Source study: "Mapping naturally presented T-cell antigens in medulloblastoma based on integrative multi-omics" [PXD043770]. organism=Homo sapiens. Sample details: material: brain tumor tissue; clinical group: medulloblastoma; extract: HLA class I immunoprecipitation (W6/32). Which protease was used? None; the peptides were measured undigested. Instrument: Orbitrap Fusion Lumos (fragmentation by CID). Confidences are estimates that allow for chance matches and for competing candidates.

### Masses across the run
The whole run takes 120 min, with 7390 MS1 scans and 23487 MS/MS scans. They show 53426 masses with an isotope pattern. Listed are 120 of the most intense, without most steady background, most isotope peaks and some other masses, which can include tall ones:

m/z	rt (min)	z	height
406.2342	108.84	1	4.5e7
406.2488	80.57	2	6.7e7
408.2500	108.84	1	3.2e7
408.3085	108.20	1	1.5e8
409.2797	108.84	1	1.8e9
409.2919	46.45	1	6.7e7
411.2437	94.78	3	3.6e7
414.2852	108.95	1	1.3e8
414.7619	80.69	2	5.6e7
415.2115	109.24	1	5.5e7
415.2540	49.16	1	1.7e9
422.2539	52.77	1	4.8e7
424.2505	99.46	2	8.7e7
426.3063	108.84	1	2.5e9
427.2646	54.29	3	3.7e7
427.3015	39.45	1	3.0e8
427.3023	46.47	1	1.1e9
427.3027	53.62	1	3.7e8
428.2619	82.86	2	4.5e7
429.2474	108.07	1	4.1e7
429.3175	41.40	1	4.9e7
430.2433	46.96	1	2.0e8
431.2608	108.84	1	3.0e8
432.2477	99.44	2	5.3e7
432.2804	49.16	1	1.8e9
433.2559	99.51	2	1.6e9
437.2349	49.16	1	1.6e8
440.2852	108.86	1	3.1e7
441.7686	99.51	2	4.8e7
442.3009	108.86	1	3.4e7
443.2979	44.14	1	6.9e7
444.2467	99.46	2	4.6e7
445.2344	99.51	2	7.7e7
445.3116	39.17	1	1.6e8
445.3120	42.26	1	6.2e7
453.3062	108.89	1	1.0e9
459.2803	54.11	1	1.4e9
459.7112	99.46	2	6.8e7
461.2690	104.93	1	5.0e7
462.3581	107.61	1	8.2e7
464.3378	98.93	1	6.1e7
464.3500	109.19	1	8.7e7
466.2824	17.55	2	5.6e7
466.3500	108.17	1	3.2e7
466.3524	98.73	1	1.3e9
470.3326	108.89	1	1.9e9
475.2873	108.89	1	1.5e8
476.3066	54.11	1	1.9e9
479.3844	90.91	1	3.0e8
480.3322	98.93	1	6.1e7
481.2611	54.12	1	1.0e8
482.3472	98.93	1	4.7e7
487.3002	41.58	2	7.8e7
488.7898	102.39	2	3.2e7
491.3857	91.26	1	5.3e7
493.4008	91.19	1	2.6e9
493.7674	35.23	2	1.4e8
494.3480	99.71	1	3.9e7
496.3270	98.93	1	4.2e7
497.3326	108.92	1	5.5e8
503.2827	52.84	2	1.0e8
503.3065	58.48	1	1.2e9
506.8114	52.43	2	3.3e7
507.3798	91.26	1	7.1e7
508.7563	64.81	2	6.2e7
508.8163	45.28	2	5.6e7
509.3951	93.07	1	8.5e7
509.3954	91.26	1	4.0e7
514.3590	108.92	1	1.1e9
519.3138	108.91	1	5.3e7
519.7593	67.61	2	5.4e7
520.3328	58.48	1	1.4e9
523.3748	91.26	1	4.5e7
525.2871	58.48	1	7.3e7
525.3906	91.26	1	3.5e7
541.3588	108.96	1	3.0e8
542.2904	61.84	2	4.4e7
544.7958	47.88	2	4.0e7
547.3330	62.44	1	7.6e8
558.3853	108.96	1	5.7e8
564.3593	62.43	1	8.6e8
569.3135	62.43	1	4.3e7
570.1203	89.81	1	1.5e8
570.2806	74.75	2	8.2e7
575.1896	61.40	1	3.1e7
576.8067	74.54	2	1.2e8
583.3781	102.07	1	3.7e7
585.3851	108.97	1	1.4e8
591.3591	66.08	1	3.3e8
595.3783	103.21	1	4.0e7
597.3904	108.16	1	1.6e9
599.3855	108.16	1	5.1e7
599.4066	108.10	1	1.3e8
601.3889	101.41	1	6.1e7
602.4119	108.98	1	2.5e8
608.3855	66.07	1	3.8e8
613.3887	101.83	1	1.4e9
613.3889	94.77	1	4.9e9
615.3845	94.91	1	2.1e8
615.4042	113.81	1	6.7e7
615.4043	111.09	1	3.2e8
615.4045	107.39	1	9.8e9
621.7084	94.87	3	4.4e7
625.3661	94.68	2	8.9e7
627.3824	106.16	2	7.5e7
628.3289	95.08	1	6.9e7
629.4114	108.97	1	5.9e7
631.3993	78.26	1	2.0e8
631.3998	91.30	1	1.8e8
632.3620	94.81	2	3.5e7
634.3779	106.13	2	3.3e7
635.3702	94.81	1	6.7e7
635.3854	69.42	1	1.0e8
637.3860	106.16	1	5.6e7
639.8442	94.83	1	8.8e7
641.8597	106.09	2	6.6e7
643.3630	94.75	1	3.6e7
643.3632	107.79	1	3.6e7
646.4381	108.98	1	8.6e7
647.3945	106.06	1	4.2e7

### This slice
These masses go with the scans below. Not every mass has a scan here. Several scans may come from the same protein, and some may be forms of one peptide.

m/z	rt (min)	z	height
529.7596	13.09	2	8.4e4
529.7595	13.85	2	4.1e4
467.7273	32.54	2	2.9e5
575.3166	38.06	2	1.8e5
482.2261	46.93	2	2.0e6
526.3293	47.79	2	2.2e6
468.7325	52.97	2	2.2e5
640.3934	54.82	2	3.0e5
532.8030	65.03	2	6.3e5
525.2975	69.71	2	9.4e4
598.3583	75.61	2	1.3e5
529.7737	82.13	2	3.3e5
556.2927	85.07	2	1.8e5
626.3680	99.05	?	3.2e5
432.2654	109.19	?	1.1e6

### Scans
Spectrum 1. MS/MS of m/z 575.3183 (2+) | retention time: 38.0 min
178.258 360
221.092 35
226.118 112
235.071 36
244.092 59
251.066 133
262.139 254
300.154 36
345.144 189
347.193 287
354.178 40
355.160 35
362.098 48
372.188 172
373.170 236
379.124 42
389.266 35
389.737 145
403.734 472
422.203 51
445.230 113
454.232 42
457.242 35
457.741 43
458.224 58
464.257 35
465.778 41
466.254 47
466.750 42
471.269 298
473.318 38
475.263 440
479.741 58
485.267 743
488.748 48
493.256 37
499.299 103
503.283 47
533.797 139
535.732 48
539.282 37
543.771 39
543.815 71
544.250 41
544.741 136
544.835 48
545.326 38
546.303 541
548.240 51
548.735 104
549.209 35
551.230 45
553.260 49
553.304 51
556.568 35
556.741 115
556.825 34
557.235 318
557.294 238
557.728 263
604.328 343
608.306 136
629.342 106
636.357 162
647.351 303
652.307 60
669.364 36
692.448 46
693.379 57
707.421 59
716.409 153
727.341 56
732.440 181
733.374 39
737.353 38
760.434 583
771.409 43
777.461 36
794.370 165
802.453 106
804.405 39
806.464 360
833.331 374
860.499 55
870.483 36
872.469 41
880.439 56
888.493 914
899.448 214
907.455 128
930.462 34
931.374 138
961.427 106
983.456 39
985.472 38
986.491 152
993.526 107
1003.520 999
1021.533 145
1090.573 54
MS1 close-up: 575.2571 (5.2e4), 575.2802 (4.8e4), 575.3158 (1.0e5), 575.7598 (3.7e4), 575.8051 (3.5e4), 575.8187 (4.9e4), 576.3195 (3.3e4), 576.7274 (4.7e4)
Likeliest peptide: RIFETLQDK (almost certain)
Labelled peaks: [(1003.52, "b8"), (888.49, "b7"), (485.27, "y4-H2O"), (760.43, "b6"), (546.30, "b4"), (604.33, "y5"), (647.35, "b5"), (262.14, "y2"), (373.17, "y3-NH3"), (732.44, "a6"), (372.19, "y3-H2O"), (986.49, "b8-NH3"), (993.53, "y8"), (629.34, "b5-H2O"), (244.09, "internal QD"), (458.22, "internal TLQD"), (880.44, "y7"), (860.50, "a7"), (488.75, "y8-NH3++"), (503.28, "y4"), (733.37, "y6"), (493.26, "b8-H2O++"), (870.48, "b7-H2O"), (389.27, "a3")]

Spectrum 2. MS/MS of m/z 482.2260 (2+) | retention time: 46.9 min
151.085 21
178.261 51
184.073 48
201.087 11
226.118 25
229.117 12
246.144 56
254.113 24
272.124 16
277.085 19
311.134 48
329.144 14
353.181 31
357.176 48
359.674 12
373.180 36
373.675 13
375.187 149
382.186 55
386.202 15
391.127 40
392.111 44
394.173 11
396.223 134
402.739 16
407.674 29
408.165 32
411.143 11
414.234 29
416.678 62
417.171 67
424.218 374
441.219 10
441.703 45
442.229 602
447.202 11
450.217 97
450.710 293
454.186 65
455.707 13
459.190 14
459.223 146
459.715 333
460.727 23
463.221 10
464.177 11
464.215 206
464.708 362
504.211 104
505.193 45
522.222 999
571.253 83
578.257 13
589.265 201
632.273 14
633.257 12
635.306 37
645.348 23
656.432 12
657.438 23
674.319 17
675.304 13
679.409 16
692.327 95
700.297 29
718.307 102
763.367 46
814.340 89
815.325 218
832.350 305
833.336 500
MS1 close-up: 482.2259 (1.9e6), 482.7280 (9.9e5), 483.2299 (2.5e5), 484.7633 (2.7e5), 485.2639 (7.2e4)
Likeliest peptide: EAAGIM[Oxidation]ENI (almost certain)
Labelled peaks: [(522.22, "y4"), (442.23, "b5"), (424.22, "b5-H2O"), (832.35, "b8"), (815.33, "b8-NH3"), (589.27, "b6"), (375.19, "y3"), (504.21, "y4-H2O"), (718.31, "b7"), (692.33, "y6"), (814.34, "b8-H2O"), (571.25, "b6-H2O"), (246.14, "y2"), (357.18, "y3-H2O"), (311.13, "b4-H2O"), (763.37, "y7"), (505.19, "y4-NH3"), (391.13, "internal M[Oxidation]EN"), (635.31, "y5"), (700.30, "b7-H2O"), (414.23, "a5"), (254.11, "b3-H2O"), (277.09, "internal M[Oxidation]E"), (674.32, "y6-H2O"), (272.12, "b3"), (329.14, "b4"), (675.30, "y6-NH3"), (229.12, "y2-NH3"), (201.09, "b2")]

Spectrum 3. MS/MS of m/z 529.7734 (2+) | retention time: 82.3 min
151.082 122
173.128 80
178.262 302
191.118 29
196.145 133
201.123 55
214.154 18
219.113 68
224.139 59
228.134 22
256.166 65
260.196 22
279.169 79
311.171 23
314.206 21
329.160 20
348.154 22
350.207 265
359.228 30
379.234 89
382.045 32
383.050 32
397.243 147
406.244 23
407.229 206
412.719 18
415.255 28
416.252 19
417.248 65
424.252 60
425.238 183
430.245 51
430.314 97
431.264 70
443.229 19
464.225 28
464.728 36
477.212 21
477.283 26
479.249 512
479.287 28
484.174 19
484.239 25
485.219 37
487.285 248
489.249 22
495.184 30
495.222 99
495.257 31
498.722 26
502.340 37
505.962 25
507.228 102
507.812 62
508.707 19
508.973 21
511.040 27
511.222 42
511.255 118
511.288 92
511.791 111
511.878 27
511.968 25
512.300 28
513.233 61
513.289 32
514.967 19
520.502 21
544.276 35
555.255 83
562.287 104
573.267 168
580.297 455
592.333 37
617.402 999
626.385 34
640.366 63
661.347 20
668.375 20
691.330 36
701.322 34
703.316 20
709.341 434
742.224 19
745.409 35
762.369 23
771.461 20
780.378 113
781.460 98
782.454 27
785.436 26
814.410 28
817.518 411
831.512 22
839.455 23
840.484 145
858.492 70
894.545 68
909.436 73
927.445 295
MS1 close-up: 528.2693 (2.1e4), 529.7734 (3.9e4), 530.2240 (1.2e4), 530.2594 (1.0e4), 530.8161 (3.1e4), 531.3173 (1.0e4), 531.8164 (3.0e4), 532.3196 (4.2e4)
Likeliest peptide: YTTTIEAFI (almost certain)
Labelled peaks: [(479.25, "y4"), (580.30, "b5"), (709.34, "b6"), (927.45, "b8"), (350.21, "y3"), (780.38, "b7"), (562.29, "b5-H2O"), (279.17, "y2"), (909.44, "b8-H2O"), (592.33, "y5"), (691.33, "b6-H2O"), (762.37, "b7-H2O"), (348.15, "b3-H2O")]

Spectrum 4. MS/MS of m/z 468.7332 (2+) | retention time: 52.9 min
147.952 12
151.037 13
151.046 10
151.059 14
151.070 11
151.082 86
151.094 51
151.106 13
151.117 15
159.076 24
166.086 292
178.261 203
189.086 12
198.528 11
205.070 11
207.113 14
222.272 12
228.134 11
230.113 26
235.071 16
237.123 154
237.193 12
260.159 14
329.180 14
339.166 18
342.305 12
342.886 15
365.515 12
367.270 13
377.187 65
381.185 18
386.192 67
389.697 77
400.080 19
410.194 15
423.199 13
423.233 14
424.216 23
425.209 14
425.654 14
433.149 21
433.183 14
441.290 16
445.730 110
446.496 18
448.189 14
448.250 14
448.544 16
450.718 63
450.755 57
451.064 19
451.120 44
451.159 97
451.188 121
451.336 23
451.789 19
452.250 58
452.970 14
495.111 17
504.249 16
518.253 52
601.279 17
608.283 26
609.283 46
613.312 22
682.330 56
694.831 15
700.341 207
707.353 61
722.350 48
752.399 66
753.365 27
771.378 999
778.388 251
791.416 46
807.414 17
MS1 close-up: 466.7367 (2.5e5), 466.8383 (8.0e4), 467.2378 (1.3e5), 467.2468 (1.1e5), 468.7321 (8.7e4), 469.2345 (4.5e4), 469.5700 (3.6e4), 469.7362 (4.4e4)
Likeliest peptide: SAAVHSFAF (almost certain)
Labelled peaks: [(771.38, "b8"), (166.09, "y1"), (778.39, "y7"), (700.34, "b7"), (237.12, "y2"), (389.70, "y7++"), (386.19, "b8++"), (377.19, "b8-H2O++"), (707.35, "y6"), (682.33, "b7-H2O"), (753.37, "b8-H2O"), (608.28, "y5"), (230.11, "b3"), (159.08, "b2"), (329.18, "b4")]

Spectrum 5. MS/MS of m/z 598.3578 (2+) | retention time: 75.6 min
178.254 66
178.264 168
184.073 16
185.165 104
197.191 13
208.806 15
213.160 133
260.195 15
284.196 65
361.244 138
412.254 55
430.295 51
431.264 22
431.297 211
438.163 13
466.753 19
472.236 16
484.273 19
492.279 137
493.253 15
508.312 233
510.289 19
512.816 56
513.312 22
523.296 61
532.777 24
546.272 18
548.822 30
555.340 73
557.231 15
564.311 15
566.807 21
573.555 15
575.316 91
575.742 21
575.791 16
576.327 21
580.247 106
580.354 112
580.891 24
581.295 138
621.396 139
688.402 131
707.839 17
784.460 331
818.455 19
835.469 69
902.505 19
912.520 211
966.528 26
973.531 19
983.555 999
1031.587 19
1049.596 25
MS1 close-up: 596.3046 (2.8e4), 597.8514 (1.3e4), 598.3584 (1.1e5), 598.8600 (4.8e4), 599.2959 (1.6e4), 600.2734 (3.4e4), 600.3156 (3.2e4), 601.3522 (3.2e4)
Likeliest peptide: VLAQYIFTLK (almost certain)
Labelled peaks: [(983.56, "y8"), (784.46, "y6"), (508.31, "y4"), (912.52, "y7"), (621.40, "y5"), (361.24, "y3"), (492.28, "y8++"), (213.16, "b2"), (688.40, "b6"), (185.17, "a2"), (575.32, "b5"), (835.47, "b7"), (284.20, "b3"), (412.25, "b4"), (548.82, "y9++"), (966.53, "y8-NH3"), (1049.60, "b9"), (1031.59, "b9-H2O"), (260.20, "y2")]

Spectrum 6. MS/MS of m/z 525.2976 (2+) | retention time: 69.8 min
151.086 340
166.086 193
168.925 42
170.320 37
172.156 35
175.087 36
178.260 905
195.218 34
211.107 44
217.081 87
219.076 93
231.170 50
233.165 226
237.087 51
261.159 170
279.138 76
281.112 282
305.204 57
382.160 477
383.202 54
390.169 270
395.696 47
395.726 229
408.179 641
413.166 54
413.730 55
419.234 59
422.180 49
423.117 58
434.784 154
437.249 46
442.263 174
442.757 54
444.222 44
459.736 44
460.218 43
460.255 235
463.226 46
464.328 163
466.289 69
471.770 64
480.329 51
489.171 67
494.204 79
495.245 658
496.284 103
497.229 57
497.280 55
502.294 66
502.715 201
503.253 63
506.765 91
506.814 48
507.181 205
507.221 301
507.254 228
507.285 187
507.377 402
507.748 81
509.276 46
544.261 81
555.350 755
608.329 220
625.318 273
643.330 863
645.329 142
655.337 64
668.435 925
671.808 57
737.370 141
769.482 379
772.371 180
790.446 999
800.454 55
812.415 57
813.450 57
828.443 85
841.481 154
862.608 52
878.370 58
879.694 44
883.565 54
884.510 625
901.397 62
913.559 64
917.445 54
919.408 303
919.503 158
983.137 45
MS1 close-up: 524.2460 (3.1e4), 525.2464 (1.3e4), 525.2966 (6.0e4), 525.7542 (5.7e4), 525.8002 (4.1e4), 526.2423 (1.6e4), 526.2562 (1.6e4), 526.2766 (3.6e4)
Likeliest peptide: KALEIITDF (almost certain)
Labelled peaks: [(668.44, "b6"), (555.35, "b5"), (495.25, "y4"), (884.51, "b8"), (382.16, "y3"), (769.48, "b7"), (281.11, "y2"), (608.33, "y5"), (166.09, "y1"), (442.26, "b4"), (737.37, "y6"), (442.76, "b8++")]

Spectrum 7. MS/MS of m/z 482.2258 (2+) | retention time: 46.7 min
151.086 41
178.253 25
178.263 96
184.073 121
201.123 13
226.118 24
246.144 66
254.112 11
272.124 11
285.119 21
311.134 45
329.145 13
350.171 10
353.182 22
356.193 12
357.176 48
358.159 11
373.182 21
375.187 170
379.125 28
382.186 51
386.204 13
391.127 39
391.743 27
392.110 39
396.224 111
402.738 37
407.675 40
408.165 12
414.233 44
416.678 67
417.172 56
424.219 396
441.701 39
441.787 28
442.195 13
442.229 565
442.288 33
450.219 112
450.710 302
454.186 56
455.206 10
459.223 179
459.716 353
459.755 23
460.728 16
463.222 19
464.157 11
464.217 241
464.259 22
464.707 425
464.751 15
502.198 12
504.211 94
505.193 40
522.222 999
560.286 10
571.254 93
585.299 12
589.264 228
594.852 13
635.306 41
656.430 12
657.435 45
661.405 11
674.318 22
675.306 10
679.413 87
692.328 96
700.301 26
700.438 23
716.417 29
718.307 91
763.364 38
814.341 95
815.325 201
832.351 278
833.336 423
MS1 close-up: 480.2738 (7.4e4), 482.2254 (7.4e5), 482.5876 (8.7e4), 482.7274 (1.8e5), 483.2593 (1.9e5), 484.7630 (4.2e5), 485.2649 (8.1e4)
The same precursor as scan 2 and at about the same time. Recurring here: that scan's b7, b8, y2, y3, y4, y5, y6 and y7.
Likeliest peptide: EAAGIM[Oxidation]ENI (almost certain)
Labelled peaks: [(522.22, "y4"), (442.23, "b5"), (424.22, "b5-H2O"), (832.35, "b8"), (589.26, "b6"), (815.33, "b8-NH3"), (375.19, "y3"), (692.33, "y6"), (814.34, "b8-H2O"), (504.21, "y4-H2O"), (571.25, "b6-H2O"), (718.31, "b7"), (246.14, "y2"), (357.18, "y3-H2O"), (311.13, "b4-H2O"), (414.23, "a5"), (635.31, "y5"), (505.19, "y4-NH3"), (391.13, "internal M[Oxidation]EN"), (763.36, "y7"), (700.30, "b7-H2O"), (674.32, "y6-H2O"), (329.15, "b4"), (358.16, "y3-NH3"), (254.11, "b3-H2O"), (272.12, "b3"), (675.31, "y6-NH3")]

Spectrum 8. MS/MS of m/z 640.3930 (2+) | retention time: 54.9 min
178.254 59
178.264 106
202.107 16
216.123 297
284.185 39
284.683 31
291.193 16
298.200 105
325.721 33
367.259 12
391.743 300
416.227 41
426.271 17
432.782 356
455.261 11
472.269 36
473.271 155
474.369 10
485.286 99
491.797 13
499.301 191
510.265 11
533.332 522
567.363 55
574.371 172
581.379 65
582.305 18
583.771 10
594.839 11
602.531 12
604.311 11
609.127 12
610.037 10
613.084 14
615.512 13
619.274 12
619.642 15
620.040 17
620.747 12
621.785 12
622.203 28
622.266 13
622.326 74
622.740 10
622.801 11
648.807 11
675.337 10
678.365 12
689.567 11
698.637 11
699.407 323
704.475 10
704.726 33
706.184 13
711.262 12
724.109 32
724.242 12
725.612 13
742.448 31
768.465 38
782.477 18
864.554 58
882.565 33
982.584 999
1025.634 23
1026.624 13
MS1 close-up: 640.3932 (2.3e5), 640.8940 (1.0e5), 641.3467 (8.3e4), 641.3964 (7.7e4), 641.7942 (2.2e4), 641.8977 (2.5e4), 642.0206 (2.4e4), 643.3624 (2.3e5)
Likeliest peptide: unassigned

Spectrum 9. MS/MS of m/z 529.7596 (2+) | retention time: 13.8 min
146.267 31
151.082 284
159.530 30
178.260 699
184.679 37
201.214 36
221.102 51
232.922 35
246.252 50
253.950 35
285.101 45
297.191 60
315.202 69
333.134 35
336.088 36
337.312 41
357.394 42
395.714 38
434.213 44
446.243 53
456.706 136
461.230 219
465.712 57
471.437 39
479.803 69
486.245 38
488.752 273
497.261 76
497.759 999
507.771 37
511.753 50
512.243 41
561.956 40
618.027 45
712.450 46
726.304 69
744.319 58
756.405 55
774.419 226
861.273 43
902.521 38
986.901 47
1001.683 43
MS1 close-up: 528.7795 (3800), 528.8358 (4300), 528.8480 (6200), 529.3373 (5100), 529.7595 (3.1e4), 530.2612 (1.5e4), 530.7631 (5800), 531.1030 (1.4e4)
Likeliest peptide: HM[Oxidation]AEKMPAK (almost certain)
Labelled peaks: [(497.76, "precursor-CH4SO++"), (774.42, "y7"), (461.23, "y8++"), (456.71, "b8++"), (315.20, "y3"), (726.30, "b6-H2O"), (297.19, "y3-H2O"), (744.32, "b6"), (756.41, "y7-H2O"), (446.24, "y4"), (221.10, "b2-CH4SO"), (285.10, "b2")]

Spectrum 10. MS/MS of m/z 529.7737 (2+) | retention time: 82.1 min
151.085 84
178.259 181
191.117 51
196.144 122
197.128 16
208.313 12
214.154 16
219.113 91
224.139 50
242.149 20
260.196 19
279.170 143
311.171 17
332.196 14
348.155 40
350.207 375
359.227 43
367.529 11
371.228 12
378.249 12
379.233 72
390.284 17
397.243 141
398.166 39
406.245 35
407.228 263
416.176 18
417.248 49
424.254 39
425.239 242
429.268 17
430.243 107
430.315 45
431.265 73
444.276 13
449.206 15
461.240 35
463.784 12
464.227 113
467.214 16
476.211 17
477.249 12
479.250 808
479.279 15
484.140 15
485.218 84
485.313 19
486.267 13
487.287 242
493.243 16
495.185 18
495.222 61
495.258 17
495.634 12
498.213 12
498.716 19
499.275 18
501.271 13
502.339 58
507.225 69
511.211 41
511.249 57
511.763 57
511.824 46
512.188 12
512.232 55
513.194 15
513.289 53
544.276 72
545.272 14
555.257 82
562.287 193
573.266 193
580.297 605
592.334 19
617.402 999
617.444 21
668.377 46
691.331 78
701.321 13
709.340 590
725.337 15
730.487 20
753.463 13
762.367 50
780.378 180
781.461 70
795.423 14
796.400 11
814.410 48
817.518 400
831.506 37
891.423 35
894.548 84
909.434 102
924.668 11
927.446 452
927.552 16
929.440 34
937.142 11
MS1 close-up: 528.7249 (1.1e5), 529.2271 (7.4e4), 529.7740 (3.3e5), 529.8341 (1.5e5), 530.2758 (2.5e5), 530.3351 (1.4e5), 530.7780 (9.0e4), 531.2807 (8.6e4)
The same precursor as scan 3 and at about the same time. Recurring here: that scan's b5, b6, b7, b8, y2, y3, y4 and y5.
Likeliest peptide: YTTTIEAFI (almost certain)
Labelled peaks: [(479.25, "y4"), (580.30, "b5"), (709.34, "b6"), (927.45, "b8"), (350.21, "y3"), (562.29, "b5-H2O"), (780.38, "b7"), (279.17, "y2"), (909.43, "b8-H2O"), (219.11, "internal AF"), (691.33, "b6-H2O"), (191.12, "internal AF-CO"), (762.37, "b7-H2O"), (348.16, "b3-H2O"), (461.24, "y4-H2O"), (592.33, "y5"), (467.21, "b4"), (449.21, "b4-H2O"), (332.20, "y3-H2O")]

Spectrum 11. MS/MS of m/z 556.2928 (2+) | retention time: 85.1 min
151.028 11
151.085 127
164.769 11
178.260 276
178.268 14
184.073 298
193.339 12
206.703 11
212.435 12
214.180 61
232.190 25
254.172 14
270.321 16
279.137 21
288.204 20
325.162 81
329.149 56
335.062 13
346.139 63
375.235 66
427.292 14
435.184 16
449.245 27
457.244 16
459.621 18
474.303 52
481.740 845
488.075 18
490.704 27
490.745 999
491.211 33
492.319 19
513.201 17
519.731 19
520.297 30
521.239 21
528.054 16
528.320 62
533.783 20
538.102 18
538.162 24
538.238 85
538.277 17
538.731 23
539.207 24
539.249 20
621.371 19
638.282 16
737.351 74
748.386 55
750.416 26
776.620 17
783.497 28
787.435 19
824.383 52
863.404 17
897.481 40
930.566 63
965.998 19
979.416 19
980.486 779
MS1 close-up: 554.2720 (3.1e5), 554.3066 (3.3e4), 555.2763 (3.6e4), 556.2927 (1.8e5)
Likeliest peptide: DVFEFVSRI (almost certain)
Labelled peaks: [(490.75, "b8++"), (481.74, "b8-H2O++"), (980.49, "b8"), (737.35, "b6"), (375.24, "y3"), (474.30, "y4"), (824.38, "b7"), (897.48, "y7"), (491.21, "b4"), (449.25, "y7++"), (750.42, "y6"), (288.20, "y2"), (621.37, "y5"), (638.28, "b5")]

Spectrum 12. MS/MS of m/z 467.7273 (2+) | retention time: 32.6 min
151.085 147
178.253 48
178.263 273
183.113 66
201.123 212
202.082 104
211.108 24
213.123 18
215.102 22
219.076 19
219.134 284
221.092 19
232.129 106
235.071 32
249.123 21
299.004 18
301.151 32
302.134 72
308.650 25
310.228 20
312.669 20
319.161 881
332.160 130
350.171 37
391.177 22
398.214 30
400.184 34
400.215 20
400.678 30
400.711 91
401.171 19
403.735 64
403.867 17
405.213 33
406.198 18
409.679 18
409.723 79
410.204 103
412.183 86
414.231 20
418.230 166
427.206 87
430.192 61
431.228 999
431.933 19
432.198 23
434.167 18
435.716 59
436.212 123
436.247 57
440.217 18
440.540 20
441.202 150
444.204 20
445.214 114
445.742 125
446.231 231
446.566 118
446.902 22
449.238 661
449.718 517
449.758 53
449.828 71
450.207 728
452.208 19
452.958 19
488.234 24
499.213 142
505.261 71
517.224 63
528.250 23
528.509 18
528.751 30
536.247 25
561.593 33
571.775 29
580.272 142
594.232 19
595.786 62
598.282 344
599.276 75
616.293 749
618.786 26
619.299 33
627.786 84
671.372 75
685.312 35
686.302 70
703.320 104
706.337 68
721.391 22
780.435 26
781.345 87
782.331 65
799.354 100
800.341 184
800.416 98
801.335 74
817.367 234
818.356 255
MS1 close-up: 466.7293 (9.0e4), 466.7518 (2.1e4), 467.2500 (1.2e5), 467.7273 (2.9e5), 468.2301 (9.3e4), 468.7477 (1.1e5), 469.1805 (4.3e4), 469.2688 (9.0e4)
Likeliest peptide: EVSNSVSNV (almost certain)
Labelled peaks: [(319.16, "y3"), (616.29, "b6"), (598.28, "b6-H2O"), (817.37, "b8"), (201.12, "a2"), (800.34, "b8-NH3"), (418.23, "y4"), (499.21, "b5-H2O"), (232.13, "y2"), (703.32, "b7"), (799.35, "b8-H2O"), (412.18, "b4-H2O"), (302.13, "y3-NH3"), (505.26, "y5"), (686.30, "b7-NH3"), (706.34, "y7"), (517.22, "b5"), (430.19, "b4"), (685.31, "b7-H2O"), (619.30, "y6"), (301.15, "y3-H2O"), (211.11, "b2-H2O"), (488.23, "y5-NH3"), (215.10, "y2-NH3"), (400.22, "y4-H2O")]

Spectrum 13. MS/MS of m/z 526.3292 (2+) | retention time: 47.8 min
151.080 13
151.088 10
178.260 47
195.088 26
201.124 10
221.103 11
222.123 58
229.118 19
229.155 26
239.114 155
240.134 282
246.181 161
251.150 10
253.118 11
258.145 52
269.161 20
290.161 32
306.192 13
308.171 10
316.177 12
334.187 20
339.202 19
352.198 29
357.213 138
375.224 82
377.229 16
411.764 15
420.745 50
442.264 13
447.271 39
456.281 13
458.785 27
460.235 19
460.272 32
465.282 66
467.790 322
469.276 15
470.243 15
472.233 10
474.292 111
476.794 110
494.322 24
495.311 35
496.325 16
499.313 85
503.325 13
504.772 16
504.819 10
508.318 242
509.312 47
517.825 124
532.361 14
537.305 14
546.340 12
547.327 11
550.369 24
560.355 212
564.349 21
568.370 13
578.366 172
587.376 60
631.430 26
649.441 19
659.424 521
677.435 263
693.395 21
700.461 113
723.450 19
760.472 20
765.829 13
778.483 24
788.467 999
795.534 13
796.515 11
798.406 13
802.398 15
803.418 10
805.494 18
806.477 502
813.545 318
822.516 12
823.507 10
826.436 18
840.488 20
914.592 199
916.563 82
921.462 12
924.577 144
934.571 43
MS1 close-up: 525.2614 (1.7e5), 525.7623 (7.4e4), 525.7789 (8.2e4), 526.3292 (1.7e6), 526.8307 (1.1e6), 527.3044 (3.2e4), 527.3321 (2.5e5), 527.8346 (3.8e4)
Likeliest peptide: HTILIVEKV (almost certain)
Labelled peaks: [(788.47, "b7-H2O"), (659.42, "b6-H2O"), (806.48, "b7"), (467.79, "b8++"), (813.55, "y7"), (240.13, "internal EK-H2O"), (677.44, "b6"), (560.36, "b5-H2O"), (914.59, "y8"), (578.37, "b5"), (246.18, "y2"), (239.11, "b2"), (357.21, "y3-H2O"), (700.46, "y6"), (474.29, "y4"), (916.56, "b8-H2O"), (375.22, "y3"), (465.28, "b4"), (587.38, "y5"), (258.15, "internal EK"), (934.57, "b8"), (447.27, "b4-H2O"), (352.20, "b3"), (458.79, "b8-H2O++"), (229.16, "y2-NH3"), (778.48, "a7"), (550.37, "a5"), (334.19, "b3-H2O"), (229.12, "internal VE"), (649.44, "a6"), (795.53, "y7-H2O"), (456.28, "y4-H2O"), (221.10, "b2-H2O"), (796.52, "y7-NH3"), (201.12, "internal VE-CO")]

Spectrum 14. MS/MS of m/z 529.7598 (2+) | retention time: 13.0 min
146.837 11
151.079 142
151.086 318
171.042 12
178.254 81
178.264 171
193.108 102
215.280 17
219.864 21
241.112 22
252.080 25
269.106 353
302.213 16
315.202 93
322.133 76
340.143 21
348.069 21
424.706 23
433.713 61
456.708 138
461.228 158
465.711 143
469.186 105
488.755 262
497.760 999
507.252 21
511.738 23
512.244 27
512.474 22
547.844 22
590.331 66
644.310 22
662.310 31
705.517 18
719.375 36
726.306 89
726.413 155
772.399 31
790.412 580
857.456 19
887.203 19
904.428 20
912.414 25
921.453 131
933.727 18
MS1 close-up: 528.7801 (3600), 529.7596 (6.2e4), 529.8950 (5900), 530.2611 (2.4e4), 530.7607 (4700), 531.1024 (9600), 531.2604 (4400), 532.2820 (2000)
The same precursor as scan 9. A modification may sit on another residue here, which would move the fragments between the two sites. The peaks in common include scan 9's b8++, y3 and y8++.
Likeliest peptide: HMAEKM[Oxidation]PAK (almost certain)
Labelled peaks: [(497.76, "precursor-CH4SO++"), (790.41, "y7"), (269.11, "b2"), (461.23, "y8++"), (726.41, "y7-CH4SO"), (456.71, "b8++"), (921.45, "y8"), (469.19, "b4"), (315.20, "y3"), (726.31, "b6-H2O"), (322.13, "b3-H2O"), (590.33, "y5"), (719.38, "y6"), (772.40, "y7-H2O"), (241.11, "a2"), (340.14, "b3"), (904.43, "y8-NH3"), (857.46, "y8-CH4SO")]

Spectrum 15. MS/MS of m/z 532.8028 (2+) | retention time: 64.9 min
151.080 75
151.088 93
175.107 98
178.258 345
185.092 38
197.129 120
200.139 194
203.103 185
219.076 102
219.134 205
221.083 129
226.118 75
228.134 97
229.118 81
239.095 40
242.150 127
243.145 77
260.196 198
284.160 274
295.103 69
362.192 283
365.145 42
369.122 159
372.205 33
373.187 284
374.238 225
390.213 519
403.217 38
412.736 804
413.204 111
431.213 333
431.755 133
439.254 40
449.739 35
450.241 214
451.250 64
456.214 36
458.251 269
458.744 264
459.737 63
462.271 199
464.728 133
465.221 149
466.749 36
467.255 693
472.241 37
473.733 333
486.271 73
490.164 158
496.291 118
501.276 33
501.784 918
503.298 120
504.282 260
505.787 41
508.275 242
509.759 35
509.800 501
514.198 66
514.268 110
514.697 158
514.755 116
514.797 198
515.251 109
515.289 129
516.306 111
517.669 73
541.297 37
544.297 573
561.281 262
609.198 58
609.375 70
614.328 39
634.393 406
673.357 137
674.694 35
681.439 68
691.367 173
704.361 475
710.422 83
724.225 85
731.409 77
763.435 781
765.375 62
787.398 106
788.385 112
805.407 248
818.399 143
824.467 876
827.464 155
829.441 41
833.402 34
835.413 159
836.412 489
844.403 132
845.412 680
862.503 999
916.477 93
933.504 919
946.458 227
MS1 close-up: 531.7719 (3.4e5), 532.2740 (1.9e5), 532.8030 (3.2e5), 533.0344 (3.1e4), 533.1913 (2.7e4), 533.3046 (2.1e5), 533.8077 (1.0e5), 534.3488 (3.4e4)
Likeliest peptide: TTVEIFNKL (almost certain)
Labelled peaks: [(862.50, "y7"), (933.50, "b8"), (763.44, "y6"), (467.26, "b8++"), (544.30, "b5"), (390.21, "internal FNK"), (634.39, "y5"), (431.21, "b4"), (284.16, "b3-H2O"), (458.25, "b8-H2O++"), (458.74, "b8-NH3++"), (504.28, "y4-NH3"), (805.41, "b7"), (374.24, "y3"), (260.20, "y2"), (203.10, "b2"), (691.37, "b6"), (673.36, "b6-H2O"), (431.76, "y7++"), (503.30, "y4-H2O"), (788.39, "b7-NH3"), (413.20, "b4-H2O"), (516.31, "a5"), (787.40, "b7-H2O"), (175.11, "a2"), (916.48, "b8-NH3"), (185.09, "b2-H2O"), (403.22, "a4")]

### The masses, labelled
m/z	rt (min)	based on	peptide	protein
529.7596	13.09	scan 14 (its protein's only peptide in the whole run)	HMAEKM[Oxidation]PAK	IQCJ-SCHIP1 (or a close relative) (rests on one peptide)
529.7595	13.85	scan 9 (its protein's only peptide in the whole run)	HM[Oxidation]AEKMPAK	IQCJ-SCHIP1 (or a close relative) (rests on one peptide)
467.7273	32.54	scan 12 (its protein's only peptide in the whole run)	EVSNSVSNV	SETD5 (rests on one peptide)
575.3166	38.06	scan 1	RIFETLQDK	TFIP11
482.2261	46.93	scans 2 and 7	EAAGIM[Oxidation]ENI	KDM1A
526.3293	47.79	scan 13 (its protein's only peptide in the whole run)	HTILIVEKV	NEK9 (rests on one peptide)
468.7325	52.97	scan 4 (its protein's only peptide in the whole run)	SAAVHSFAF	TBL2 (rests on one peptide)
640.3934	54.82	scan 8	unlabelled	-
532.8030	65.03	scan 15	TTVEIFNKL	VPS35
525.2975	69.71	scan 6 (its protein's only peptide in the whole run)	KALEIITDF	GTF3C3 (rests on one peptide)
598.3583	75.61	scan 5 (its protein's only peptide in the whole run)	VLAQYIFTLK	NT5C3A (rests on one peptide)
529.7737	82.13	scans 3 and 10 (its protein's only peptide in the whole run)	YTTTIEAFI	EPRS1 (rests on one peptide)
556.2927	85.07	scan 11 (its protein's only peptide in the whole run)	DVFEFVSRI	PTPRE (rests on one peptide)
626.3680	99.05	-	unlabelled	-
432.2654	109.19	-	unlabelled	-